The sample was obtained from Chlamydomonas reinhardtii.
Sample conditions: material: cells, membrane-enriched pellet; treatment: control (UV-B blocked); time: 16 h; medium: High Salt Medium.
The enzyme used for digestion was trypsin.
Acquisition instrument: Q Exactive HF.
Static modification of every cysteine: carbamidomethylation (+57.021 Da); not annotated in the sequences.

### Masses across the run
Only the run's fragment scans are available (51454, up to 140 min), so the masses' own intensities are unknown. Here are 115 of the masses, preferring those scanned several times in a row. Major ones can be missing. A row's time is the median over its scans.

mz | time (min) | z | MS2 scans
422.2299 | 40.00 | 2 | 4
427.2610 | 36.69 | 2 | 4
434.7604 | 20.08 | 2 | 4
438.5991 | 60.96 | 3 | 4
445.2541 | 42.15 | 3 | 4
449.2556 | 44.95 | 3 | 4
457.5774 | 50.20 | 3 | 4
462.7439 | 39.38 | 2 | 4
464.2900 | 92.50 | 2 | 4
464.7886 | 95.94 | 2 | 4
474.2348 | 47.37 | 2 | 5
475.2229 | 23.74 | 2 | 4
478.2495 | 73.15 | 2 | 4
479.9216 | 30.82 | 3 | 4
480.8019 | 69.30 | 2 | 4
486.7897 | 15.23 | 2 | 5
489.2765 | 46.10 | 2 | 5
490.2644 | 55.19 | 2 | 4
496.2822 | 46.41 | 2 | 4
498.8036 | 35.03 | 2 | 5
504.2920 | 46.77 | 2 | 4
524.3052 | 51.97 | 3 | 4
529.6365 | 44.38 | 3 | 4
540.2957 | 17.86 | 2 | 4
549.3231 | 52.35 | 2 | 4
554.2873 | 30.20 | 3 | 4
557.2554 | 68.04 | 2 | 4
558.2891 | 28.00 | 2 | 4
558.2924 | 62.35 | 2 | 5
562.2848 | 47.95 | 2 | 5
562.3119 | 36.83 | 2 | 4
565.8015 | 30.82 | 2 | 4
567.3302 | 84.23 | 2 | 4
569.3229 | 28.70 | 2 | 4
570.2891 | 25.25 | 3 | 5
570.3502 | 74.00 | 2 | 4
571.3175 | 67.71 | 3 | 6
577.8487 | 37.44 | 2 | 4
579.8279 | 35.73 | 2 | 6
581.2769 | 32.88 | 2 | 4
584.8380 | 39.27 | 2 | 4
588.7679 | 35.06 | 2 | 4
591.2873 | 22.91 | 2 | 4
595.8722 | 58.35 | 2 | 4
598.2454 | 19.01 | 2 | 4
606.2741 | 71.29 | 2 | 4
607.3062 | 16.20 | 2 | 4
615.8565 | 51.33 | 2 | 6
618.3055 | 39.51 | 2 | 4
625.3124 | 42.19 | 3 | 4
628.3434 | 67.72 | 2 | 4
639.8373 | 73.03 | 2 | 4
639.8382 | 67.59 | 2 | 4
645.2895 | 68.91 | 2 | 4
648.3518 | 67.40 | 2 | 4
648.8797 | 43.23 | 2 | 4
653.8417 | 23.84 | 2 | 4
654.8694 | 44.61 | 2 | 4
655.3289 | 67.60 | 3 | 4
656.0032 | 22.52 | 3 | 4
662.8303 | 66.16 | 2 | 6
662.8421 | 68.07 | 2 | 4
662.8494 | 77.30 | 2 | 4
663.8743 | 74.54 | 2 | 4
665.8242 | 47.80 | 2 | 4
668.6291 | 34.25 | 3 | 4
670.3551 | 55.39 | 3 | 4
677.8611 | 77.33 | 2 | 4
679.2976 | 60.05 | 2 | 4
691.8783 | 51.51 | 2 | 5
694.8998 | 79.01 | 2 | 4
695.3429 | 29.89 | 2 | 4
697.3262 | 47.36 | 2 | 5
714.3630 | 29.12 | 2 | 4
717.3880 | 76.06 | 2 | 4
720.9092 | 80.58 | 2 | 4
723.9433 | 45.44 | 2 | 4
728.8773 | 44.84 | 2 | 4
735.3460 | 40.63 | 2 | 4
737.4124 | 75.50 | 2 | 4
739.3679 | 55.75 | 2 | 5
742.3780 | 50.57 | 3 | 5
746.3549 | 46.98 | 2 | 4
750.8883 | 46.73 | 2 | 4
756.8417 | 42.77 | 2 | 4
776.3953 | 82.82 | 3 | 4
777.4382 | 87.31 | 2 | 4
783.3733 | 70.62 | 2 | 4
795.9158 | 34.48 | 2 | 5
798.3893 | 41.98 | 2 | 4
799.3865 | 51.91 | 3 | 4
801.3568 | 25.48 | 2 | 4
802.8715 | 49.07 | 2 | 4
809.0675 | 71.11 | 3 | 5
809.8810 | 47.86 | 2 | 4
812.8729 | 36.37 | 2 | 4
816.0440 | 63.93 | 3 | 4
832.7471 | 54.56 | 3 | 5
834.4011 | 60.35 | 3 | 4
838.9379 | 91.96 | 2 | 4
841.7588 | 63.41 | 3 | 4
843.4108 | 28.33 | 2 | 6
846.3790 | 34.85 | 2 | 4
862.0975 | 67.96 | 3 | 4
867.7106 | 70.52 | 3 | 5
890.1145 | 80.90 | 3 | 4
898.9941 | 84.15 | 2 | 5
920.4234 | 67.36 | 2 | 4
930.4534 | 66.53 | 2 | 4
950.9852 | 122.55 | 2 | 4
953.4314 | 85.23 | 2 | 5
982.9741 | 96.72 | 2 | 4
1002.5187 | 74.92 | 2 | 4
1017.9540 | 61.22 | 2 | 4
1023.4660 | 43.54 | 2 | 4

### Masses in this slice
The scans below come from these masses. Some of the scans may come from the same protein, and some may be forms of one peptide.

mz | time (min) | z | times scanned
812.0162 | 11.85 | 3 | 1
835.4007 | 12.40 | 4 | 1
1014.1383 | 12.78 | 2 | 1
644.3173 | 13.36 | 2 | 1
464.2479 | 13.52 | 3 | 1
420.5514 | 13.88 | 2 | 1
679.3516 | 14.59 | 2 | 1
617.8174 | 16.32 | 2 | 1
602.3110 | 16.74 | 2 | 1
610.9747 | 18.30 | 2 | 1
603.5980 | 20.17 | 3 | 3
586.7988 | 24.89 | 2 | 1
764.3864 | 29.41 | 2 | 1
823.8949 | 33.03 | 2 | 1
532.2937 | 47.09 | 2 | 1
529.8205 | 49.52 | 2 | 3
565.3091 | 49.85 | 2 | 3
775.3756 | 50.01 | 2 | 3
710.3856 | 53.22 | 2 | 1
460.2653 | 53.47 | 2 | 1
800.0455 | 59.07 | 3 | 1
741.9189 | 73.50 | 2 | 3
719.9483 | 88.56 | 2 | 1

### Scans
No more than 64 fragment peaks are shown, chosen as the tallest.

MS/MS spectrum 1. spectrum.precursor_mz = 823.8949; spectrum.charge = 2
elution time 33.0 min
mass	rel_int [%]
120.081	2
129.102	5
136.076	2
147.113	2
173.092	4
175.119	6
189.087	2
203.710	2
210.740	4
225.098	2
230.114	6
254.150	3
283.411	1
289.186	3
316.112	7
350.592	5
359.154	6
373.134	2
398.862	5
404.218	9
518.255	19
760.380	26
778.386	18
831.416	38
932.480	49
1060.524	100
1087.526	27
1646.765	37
ID: TAGEEVTQALENAGEK
Probability: 0.99
Assigned peaks: y(1)-H2O (129.10), y(1) (147.11), b(2) (173.09), b(3) (230.11), int(GEE) (316.11), b(4) (359.15), y(4) (404.22), y(5) (518.26), y(7) (760.38), y(8) (831.42), y(10) (1060.52)

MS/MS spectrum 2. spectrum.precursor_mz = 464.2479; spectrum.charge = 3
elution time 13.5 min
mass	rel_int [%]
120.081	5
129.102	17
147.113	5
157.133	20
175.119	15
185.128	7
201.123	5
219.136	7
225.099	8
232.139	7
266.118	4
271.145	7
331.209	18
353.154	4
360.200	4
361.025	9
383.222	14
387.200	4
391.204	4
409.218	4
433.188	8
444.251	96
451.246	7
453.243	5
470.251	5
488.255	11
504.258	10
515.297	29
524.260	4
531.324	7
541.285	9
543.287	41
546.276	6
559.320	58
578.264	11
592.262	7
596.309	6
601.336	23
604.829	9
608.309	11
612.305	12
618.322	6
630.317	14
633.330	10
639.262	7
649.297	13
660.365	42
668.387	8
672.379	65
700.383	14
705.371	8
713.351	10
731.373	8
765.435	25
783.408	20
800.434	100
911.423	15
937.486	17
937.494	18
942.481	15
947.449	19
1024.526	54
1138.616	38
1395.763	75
ID: RTEGVSTTDIVGR
Probability: 0.99
Assigned peaks: y(1) (175.12), y(2) (232.14), y(3) (331.21), b(3) (387.20), a(5) (515.30), b(5) (543.29), y(5) (559.32), b(6)-H2O (612.31), b(6) (630.32), y(6) (660.37), b(7)-H2O (713.35), b(7) (731.37), b(9) (947.45)

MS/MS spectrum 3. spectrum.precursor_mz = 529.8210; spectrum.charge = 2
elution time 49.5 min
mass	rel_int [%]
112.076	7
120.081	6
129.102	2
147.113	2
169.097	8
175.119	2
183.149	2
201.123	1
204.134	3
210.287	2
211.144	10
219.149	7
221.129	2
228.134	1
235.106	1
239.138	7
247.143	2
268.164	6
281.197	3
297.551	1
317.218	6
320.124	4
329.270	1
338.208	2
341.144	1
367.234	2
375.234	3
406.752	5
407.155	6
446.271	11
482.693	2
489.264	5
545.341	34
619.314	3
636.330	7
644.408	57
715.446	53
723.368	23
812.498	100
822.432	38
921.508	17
ID: VFPAVVALSR
Probability: 0.99
Assigned peaks: F immonium (120.08), int(PA) (169.10), y(1) (175.12), int(LS) (201.12), a(2) (219.15), b(2) (247.14), int(PAV) (268.16), int(PAVV) (367.23), y(3) (375.23), y(8)^2 (406.75), y(4) (446.27), y(5) (545.34), y(6) (644.41), y(7) (715.45), y(8) (812.50)

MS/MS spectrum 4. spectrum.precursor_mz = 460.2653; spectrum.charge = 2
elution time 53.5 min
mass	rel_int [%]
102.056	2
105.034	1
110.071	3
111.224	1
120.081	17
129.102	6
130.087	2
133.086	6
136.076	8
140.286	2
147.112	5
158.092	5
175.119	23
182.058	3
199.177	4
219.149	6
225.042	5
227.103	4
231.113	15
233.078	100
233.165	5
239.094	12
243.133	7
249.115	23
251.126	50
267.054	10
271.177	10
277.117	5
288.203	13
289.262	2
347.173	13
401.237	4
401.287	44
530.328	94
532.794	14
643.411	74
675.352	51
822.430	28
ID: EFIELLR
Probability: 0.99
Assigned peaks: a(1) (102.06), F immonium (120.08), y(1)-NH3 (158.09), y(1) (175.12), int(IE) (243.13), y(2)-NH3 (271.18), b(2) (277.12), y(2) (288.20), y(3) (401.29), y(4) (530.33), y(5) (643.41)

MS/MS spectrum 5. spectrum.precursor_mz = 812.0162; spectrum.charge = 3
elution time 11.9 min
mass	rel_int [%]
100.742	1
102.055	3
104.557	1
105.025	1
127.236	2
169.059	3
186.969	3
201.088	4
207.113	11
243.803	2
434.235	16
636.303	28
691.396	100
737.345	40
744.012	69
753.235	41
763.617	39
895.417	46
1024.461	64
ID: SFSM(ox)GTPREESNAEASTSDASTR
Probability: 0.60
Assigned peaks: E immonium (102.06), int(AE) (201.09), a(2) (207.11), y(4) (434.24), y(6) (636.30), y(7) (737.35), y(9) (895.42), y(10) (1024.46)

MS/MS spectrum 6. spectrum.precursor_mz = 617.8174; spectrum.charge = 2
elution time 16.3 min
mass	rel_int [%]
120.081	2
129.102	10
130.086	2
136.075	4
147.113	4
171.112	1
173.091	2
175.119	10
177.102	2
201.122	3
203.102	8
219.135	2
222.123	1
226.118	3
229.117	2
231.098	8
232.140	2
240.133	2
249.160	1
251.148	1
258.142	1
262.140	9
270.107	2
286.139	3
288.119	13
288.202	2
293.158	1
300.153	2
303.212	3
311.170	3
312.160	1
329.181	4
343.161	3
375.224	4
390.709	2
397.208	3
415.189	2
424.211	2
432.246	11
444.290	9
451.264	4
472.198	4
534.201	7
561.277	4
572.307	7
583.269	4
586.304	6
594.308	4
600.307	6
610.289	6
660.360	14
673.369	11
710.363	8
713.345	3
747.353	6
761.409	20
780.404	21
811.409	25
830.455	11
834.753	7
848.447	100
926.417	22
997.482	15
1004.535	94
Against scan 2, the neutral mass is about 156.10 Da lighter. Shared peaks include that scan's y(1), y(2) and y(6). Shifted by that mass: that scan's b(3) to 231.10 (b(2) here).
ID: TEGVSTTDIVGR
Probability: 0.99
Assigned peaks: y(1) (175.12), int(DI-CO) (201.12), a(2) (203.10), int(DI) (229.12), b(2) (231.10), y(2) (232.14), b(3)-H2O (270.11), int(EGV) (286.14), b(3) (288.12), y(4) (444.29), y(6) (660.36), y(7) (761.41), y(8) (848.45), y(10) (1004.54)

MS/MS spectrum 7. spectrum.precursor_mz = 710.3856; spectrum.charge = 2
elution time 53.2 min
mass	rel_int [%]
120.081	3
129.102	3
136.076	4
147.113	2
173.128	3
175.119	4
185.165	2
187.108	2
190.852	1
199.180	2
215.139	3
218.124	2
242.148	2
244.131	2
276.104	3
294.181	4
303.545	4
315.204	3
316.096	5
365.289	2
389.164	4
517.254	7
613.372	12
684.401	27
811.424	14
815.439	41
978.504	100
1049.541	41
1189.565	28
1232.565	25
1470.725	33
ID: VGTLAYMAPEVIR
Probability: 0.99
Assigned peaks: a(2) (129.10), Y immonium (136.08), y(1) (175.12), int(TL) (215.14), y(5) (613.37), y(6) (684.40), y(7) (815.44), y(8) (978.50), y(9) (1049.54)

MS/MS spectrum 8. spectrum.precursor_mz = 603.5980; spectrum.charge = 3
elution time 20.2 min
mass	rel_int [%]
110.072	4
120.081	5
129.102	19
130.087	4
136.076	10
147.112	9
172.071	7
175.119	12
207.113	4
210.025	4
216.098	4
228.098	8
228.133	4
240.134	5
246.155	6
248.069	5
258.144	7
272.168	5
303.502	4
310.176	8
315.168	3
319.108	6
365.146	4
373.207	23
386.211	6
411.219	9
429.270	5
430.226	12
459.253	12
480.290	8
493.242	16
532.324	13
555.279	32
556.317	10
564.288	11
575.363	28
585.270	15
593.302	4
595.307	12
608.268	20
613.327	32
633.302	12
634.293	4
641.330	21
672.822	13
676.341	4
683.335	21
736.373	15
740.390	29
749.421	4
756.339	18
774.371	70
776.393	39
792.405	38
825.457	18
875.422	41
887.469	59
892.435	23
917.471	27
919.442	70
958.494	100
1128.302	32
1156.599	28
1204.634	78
ID: TNGEM(ox)FTHTFSETYK
Probability: 0.90
Assigned peaks: H immonium (110.07), F immonium (120.08), y(1)-H2O (129.10), y(1)-NH3 (130.09), Y immonium (136.08), y(1) (147.11), b(2) (216.10), y(2) (310.18), y(3) (411.22), y(6) (774.37), y(7) (875.42)

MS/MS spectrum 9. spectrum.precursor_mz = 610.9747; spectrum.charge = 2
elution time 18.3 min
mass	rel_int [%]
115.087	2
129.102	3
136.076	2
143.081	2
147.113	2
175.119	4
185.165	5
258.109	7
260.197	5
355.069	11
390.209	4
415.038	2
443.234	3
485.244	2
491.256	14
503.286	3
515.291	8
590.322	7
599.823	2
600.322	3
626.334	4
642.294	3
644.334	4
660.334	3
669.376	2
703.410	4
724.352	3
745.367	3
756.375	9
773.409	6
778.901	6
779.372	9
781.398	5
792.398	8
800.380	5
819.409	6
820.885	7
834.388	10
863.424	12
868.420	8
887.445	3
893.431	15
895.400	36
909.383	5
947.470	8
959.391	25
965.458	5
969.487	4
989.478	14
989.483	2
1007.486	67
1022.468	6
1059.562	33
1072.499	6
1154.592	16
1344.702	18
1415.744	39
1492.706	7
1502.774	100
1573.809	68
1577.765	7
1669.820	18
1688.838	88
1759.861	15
ID: unassigned

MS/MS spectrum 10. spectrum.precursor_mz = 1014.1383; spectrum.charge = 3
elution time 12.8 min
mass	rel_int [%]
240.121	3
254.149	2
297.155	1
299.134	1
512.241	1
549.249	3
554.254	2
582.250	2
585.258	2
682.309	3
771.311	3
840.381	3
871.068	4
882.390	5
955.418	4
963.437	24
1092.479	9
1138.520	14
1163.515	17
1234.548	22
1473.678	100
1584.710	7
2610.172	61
ID: LSAASPAAGQEGAAEQQPAAAAEGGGKDSAEDK
Probability: 0.60
Assigned peaks: b(3)-H2O (254.15), int(QPA) (297.16), y(5) (549.25), int(PAAGQE) (554.25), y(10) (963.44), y(11) (1092.48), y(12) (1163.52), y(13) (1234.55), y(16) (1473.68), y(17)-NH3 (1584.71)

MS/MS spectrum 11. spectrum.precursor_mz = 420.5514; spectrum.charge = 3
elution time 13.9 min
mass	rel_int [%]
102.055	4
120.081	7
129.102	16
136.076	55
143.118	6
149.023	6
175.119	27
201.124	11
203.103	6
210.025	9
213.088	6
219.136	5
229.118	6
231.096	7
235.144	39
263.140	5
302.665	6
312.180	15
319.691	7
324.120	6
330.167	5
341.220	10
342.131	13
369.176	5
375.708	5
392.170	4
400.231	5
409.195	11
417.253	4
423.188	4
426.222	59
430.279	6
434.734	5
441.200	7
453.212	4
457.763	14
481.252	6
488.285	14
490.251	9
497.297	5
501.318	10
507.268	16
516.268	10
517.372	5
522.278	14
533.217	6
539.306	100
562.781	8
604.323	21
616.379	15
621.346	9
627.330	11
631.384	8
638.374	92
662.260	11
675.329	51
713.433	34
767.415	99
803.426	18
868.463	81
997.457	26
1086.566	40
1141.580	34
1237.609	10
ID: YVETEVLNHR
Probability: 0.99
Assigned peaks: E immonium (102.06), Y immonium (136.08), y(1) (175.12), int(VE-CO) (201.12), int(ET-CO) (203.10), int(ET-H2O) (213.09), int(VE) (229.12), int(ET) (231.10), a(2) (235.14), b(2) (263.14), y(2) (312.18), y(5)^2 (319.69), int(VET) (330.17), y(3)-NH3 (409.20), y(3) (426.22), y(7)^2 (434.73), y(8)-H2O^2 (490.25), y(4)-NH3 (522.28), y(4) (539.31), y(5)-NH3 (621.35), y(5) (638.37), y(6) (767.42), y(7) (868.46)

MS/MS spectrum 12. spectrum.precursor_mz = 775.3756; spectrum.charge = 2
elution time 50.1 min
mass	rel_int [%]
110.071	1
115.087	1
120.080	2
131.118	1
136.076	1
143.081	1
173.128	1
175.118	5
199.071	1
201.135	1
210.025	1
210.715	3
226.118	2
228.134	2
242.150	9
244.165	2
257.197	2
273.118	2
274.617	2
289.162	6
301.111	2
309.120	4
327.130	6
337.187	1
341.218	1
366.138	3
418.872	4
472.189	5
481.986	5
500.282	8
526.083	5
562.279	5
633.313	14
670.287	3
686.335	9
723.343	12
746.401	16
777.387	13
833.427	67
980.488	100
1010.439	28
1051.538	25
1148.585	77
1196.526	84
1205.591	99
ID: ESQGPAFSLANCLR
Probability: 0.99
Assigned peaks: F immonium (120.08), y(1) (175.12), b(2)-H2O (199.07), int(GPA) (226.12), int(SQG) (273.12), b(3)-H2O (327.13), y(4) (562.28), y(5) (633.31), y(6) (746.40), y(7) (833.43), y(8) (980.49), y(9) (1051.54), y(10) (1148.59), y(11) (1205.59)

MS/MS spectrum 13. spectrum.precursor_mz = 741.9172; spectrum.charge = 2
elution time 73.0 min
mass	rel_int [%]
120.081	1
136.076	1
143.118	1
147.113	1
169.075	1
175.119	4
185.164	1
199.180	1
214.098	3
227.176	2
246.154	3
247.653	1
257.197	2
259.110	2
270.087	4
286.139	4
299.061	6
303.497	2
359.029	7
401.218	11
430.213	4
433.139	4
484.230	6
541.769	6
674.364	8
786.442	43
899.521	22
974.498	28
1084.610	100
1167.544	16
ID: GDLIGQILLQQER
Probability: 0.90
Assigned peaks: y(1) (175.12), int(LI-CO) (199.18), int(LI) (227.18), b(3) (286.14), y(6) (786.44), y(7) (899.52), y(9) (1084.61)

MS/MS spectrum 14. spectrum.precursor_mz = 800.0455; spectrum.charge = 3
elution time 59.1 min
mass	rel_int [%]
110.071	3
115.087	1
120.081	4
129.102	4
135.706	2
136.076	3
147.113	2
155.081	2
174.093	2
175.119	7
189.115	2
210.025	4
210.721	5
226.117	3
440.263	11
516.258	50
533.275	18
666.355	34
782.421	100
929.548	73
ID: no confident match

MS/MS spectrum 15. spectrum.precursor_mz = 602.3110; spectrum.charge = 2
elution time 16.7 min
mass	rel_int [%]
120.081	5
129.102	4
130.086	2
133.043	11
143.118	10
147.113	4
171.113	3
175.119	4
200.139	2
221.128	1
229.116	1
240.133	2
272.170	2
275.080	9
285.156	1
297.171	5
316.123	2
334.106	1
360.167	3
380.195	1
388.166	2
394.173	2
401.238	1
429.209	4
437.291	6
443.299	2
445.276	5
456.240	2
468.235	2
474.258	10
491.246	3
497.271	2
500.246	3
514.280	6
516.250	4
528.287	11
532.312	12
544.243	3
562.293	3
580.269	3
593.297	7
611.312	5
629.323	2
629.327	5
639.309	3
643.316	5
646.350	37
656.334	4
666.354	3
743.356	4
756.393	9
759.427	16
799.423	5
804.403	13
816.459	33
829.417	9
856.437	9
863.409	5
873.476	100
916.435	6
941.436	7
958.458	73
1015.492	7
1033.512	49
ID: GLCGGLNSNIAK
Probability: 0.99
Assigned peaks: y(1)-H2O (129.10), y(1)-NH3 (130.09), C(cam) immonium (133.04), a(2) (143.12), y(1) (147.11), b(2) (171.11), y(2)-H2O (200.14), int(CGG) (275.08), int(GLN) (285.16), int(NSN) (316.12), a(4) (360.17), b(4) (388.17), int(LNSN) (429.21), y(4) (445.28), y(5) (532.31), p-H2O^2 (593.30), y(6)-NH3 (629.33), y(6) (646.35), y(7) (759.43), y(8)-NH3 (799.42), y(8) (816.46), y(9)-NH3 (856.44), y(9) (873.48), y(10)-H2O (1015.49), y(10) (1033.51)

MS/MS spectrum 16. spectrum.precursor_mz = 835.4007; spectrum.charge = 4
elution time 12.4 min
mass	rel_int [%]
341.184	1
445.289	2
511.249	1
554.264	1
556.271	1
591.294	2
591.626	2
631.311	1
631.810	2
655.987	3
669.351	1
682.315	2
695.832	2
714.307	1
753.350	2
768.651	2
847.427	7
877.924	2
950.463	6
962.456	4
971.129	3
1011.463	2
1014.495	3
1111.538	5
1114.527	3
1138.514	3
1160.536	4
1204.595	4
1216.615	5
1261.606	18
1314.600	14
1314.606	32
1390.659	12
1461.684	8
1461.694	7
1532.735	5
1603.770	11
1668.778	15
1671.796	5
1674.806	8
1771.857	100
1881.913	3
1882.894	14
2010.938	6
ID: LSAASPAAGQEGAAEQQPAAAAEGGGKDSAEDKAAR
Probability: 0.90
Assigned peaks: y(4) (445.29), int(PAAAAE) (511.25), y(19)^3 (591.29), y(19)^3 iso1 (591.63), y(13)^2 (631.31), b(8) (669.35), y(14)^2 (695.83), y(8) (847.43), y(19)-NH3^2 (877.92), y(20)^2 (950.46), y(9) (962.46), y(21)^2 (1014.50), b(13) (1111.54), y(23)^2 (1114.53), y(12) (1204.60), y(13) (1261.61), y(14) (1390.66), y(15) (1461.69), y(16) (1532.74), y(17) (1603.77), y(18) (1674.81), y(19) (1771.86), y(20)-H2O (1881.91), y(20)-NH3 (1882.89), y(21)-NH3 (2010.94)

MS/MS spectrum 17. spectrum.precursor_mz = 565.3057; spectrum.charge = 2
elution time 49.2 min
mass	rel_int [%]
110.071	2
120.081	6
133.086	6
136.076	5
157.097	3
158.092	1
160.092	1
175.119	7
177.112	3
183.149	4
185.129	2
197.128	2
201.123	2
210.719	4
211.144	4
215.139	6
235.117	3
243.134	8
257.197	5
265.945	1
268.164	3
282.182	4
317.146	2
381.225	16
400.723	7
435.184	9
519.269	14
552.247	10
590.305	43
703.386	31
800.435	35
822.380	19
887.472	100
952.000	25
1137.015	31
ID: LESPLAALCR
Probability: 0.99
Assigned peaks: y(1)-NH3 (158.09), y(1) (175.12), int(PL-CO) (183.15), int(LA) (185.13), int(PL) (211.14), a(2) (215.14), b(2) (243.13), int(PLA) (282.18), y(7)^2 (400.72), y(4) (519.27), y(5) (590.31), y(6) (703.39), y(7) (800.44), y(8) (887.47)

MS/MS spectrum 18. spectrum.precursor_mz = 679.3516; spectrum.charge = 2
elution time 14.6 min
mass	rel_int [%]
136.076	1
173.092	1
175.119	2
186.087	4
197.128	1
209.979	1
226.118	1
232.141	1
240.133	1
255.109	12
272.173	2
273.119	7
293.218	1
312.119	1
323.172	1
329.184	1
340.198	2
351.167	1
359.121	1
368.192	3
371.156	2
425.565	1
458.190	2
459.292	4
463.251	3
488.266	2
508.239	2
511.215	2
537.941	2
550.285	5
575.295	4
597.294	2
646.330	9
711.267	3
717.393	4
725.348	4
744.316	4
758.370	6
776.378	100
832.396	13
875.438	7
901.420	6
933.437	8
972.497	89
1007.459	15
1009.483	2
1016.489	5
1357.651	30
ID: GQSLPVPESGSATK
Probability: 0.99
Assigned peaks: int(AT) (173.09), b(2) (186.09), int(PV) (197.13), b(3)-H2O (255.11), b(3) (273.12), int(QSL) (329.18), b(4)-H2O (368.19), int(PESG) (371.16), int(PESGS) (458.19), y(5) (463.25), y(6) (550.29), y(8)-H2O (758.37), y(8) (776.38), y(10) (972.50)

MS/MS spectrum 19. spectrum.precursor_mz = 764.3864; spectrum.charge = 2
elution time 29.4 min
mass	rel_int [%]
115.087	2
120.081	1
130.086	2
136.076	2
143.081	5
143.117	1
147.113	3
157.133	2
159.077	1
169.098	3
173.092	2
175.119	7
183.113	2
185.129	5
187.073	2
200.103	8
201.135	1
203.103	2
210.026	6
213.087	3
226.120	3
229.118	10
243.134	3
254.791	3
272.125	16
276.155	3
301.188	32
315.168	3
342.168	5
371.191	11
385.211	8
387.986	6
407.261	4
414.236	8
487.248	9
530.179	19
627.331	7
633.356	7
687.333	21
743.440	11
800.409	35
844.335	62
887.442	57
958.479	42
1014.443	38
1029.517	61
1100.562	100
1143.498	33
ID: LDAQAAASLAEDAPGK
Probability: 0.99
Assigned peaks: int(AA-CO) (115.09), y(1)-NH3 (130.09), int(AA) (143.08), y(1) (147.11), int(LA-CO) (157.13), int(AS) (159.08), int(AP) (169.10), int(LA) (185.13), int(DA) (187.07), int(AQ) (200.10), int(APG) (226.12), b(2) (229.12), y(3) (301.19), y(5) (487.25), y(7) (687.33), y(8) (800.41), y(9) (887.44), y(10) (958.48), y(11) (1029.52), y(12) (1100.56)

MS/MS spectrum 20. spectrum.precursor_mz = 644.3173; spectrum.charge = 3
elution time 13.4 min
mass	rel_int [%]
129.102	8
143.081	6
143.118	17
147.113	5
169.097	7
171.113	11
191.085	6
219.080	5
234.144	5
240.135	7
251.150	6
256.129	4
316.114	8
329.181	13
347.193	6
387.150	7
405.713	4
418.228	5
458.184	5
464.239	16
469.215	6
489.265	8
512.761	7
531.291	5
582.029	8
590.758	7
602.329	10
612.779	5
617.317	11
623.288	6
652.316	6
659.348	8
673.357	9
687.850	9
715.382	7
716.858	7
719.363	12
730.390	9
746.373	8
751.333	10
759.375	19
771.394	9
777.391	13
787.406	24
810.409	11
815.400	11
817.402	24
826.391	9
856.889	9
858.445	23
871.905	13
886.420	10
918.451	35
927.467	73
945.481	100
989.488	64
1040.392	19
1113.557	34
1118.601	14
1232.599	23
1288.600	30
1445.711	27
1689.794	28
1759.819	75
ID: AVADEAAADKATAEQAAAEK
Probability: 0.99
Assigned peaks: y(1)-H2O (129.10), a(2) (143.12), y(1) (147.11), b(2) (171.11), int(ADE) (316.11), y(3)-H2O (329.18), y(3) (347.19), int(ADEA) (387.15), y(4) (418.23), y(5) (489.27), y(6) (617.32), y(13)^2 (652.32), y(14)^2 (687.85), y(7) (746.37), y(8) (817.40), y(18)-H2O^2 (871.91), y(9) (918.45), y(10) (989.49), y(12) (1232.60), y(15) (1445.71), y(17) (1689.79)

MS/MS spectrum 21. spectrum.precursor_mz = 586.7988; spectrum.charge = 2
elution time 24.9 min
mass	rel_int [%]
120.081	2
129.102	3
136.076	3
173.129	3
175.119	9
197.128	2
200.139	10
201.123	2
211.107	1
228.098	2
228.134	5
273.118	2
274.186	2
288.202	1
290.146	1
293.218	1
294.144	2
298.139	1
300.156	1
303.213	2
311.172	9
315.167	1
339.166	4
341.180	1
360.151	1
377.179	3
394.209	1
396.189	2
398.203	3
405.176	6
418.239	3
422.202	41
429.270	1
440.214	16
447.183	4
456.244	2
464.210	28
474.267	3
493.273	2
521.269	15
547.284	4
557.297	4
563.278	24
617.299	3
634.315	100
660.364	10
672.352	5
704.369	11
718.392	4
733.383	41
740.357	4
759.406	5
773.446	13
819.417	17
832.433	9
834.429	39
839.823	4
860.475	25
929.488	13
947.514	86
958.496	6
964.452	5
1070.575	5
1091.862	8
ID: (pyro)-QNITVAVSSDR
Probability: 0.99
Assigned peaks: int(TV-CO) (173.13), y(1) (175.12), int(NI-CO) (200.14), int(TV) (201.12), int(NI) (228.13), y(2)-NH3 (273.12), y(2) (290.15), a(3) (311.17), b(3) (339.17), y(3)-NH3 (360.15), y(3) (377.18), b(4)-H2O (422.20), b(4) (440.21), y(4)-NH3 (447.18), y(4) (464.21), y(9)^2 (474.27), b(5)-H2O (521.27), y(5) (563.28), y(6) (634.32), y(7) (733.38), y(8) (834.43), y(9) (947.51)

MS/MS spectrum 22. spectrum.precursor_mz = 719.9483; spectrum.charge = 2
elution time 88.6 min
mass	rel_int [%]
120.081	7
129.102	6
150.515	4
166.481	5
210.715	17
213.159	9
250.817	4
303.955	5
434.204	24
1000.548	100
ID: VLIIPSVLQLTDK
Probability: 0.60
Assigned peaks: y(1)-H2O (129.10), b(2) (213.16), y(9) (1000.55)

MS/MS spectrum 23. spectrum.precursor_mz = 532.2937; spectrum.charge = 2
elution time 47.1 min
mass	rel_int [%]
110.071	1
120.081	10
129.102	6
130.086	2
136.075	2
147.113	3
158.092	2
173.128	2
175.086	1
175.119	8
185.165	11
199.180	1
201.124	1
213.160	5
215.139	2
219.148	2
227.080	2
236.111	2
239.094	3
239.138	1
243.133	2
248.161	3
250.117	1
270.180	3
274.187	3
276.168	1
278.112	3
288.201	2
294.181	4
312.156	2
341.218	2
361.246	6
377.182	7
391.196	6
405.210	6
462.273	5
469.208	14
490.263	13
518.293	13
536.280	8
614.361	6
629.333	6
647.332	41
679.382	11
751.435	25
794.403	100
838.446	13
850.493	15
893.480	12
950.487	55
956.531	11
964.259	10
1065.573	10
ID: LGVFELTER
Probability: 0.99
Assigned peaks: F immonium (120.08), y(1)-NH3 (158.09), y(1) (175.12), int(LT) (215.14), int(EL) (243.13), b(3) (270.18), y(3) (405.21), y(4) (518.29), y(5)-H2O (629.33), y(5) (647.33), y(6) (794.40), y(7) (893.48), y(8) (950.49)

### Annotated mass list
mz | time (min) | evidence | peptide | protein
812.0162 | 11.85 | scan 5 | SFSM(ox)GTPREESNAEASTSDASTR (uncertain) | ECT, if the peptide is right
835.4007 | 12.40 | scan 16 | LSAASPAAGQEGAAEQQPAAAAEGGGKDSAEDKAAR | Uncharacterized protein (A0A2K3DLW7)
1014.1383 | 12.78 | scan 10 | LSAASPAAGQEGAAEQQPAAAAEGGGKDSAEDK (uncertain) | Uncharacterized protein (A0A2K3DLW7), if the peptide is right
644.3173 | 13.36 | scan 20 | AVADEAAADKATAEQAAAEK | Uncharacterized protein (A0A2K3DLW7)
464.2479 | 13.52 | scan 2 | RTEGVSTTDIVGR | ECT
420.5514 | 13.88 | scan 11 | YVETEVLNHR | Uncharacterized protein (A8JFM9)
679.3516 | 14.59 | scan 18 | GQSLPVPESGSATK | SET domain-containing protein (A0A2K3DJ23)
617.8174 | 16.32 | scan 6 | TEGVSTTDIVGR | ECT
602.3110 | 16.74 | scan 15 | GLCGGLNSNIAK | F-ATPase gamma subunit (A0A2K3CWG2)
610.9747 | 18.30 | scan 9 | not assigned | -
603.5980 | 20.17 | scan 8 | TNGEM(ox)FTHTFSETYK | F-ATPase gamma subunit (A0A2K3CWG2)
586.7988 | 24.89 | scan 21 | (pyro)-QNITVAVSSDR | F-ATPase gamma subunit (A0A2K3CWG2)
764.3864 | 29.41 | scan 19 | LDAQAAASLAEDAPGK | SET domain-containing protein (A0A2K3DJ23)
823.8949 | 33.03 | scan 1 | TAGEEVTQALENAGEK | SMP-LTD domain-containing protein (A0A2K3E7M7)
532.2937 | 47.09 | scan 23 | LGVFELTER | SAM-dependent MTase RsmB/NOP-type domain-containing protein (A0A2K3CMR1)
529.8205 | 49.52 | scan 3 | VFPAVVALSR | Thioredoxin domain-containing protein (A0A2K3CY77)
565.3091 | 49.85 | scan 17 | LESPLAALCR | SET domain-containing protein (A0A2K3DJ23)
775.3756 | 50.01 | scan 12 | ESQGPAFSLANCLR | Uncharacterized protein (A0A2K3DLW7)
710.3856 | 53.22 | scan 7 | VGTLAYMAPEVIR | Uncharacterized protein (A8JFM9)
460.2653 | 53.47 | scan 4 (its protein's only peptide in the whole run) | EFIELLR | Phosphoglycolate phosphatase (A8IG47) (rests on one peptide)
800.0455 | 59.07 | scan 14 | not assigned | -
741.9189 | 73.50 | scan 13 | GDLIGQILLQQER | Thioredoxin domain-containing protein (A0A2K3CY77)
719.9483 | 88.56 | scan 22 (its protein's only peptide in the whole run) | VLIIPSVLQLTDK (uncertain) | Nucleotide-diphospho-sugar transferase domain-containing protein (A0A2K3DG18), if the peptide is right (rests on one peptide)

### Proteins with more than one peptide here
- Scans 2 and 6: 2 peptides of ethanolamine-phosphate cytidylyltransferase (ECT, Q84JV7). These scans cover residues 193-205 of its 443 residues. Scan 5 may belong here too.
- Scans 3 and 13: 2 peptides of Thioredoxin domain-containing protein (CHLRE_14g624201v5, A0A2K3CY77). These scans cover residues 277-286 and 338-350 of its 380 residues.
- Scans 7 and 11: 2 peptides of Uncharacterized protein (CHLRE_06g292700v5, A8JFM9). These scans cover residues 55-64 and 173-185 of its 372 residues.
- Scans 8, 15 and 21: 3 peptides of F-ATPase gamma subunit (CHLRE_15g635850v5, A0A2K3CWG2). These scans cover residues 106-128 and 160-174 of its 343 residues.
- Scans 12, 16 and 20: 3 peptides of Uncharacterized protein (CHLRE_06g249750v5, A0A2K3DLW7). These scans cover residues 282-301, 574-609 and 720-733 of its 870 residues. Scan 10 may belong here too.
- Scans 17, 18 and 19: 3 peptides of SET domain-containing protein (CHLRE_07g321200v5, A0A2K3DJ23). These scans cover residues 279-288, 311-324 and 685-700 of its 771 residues.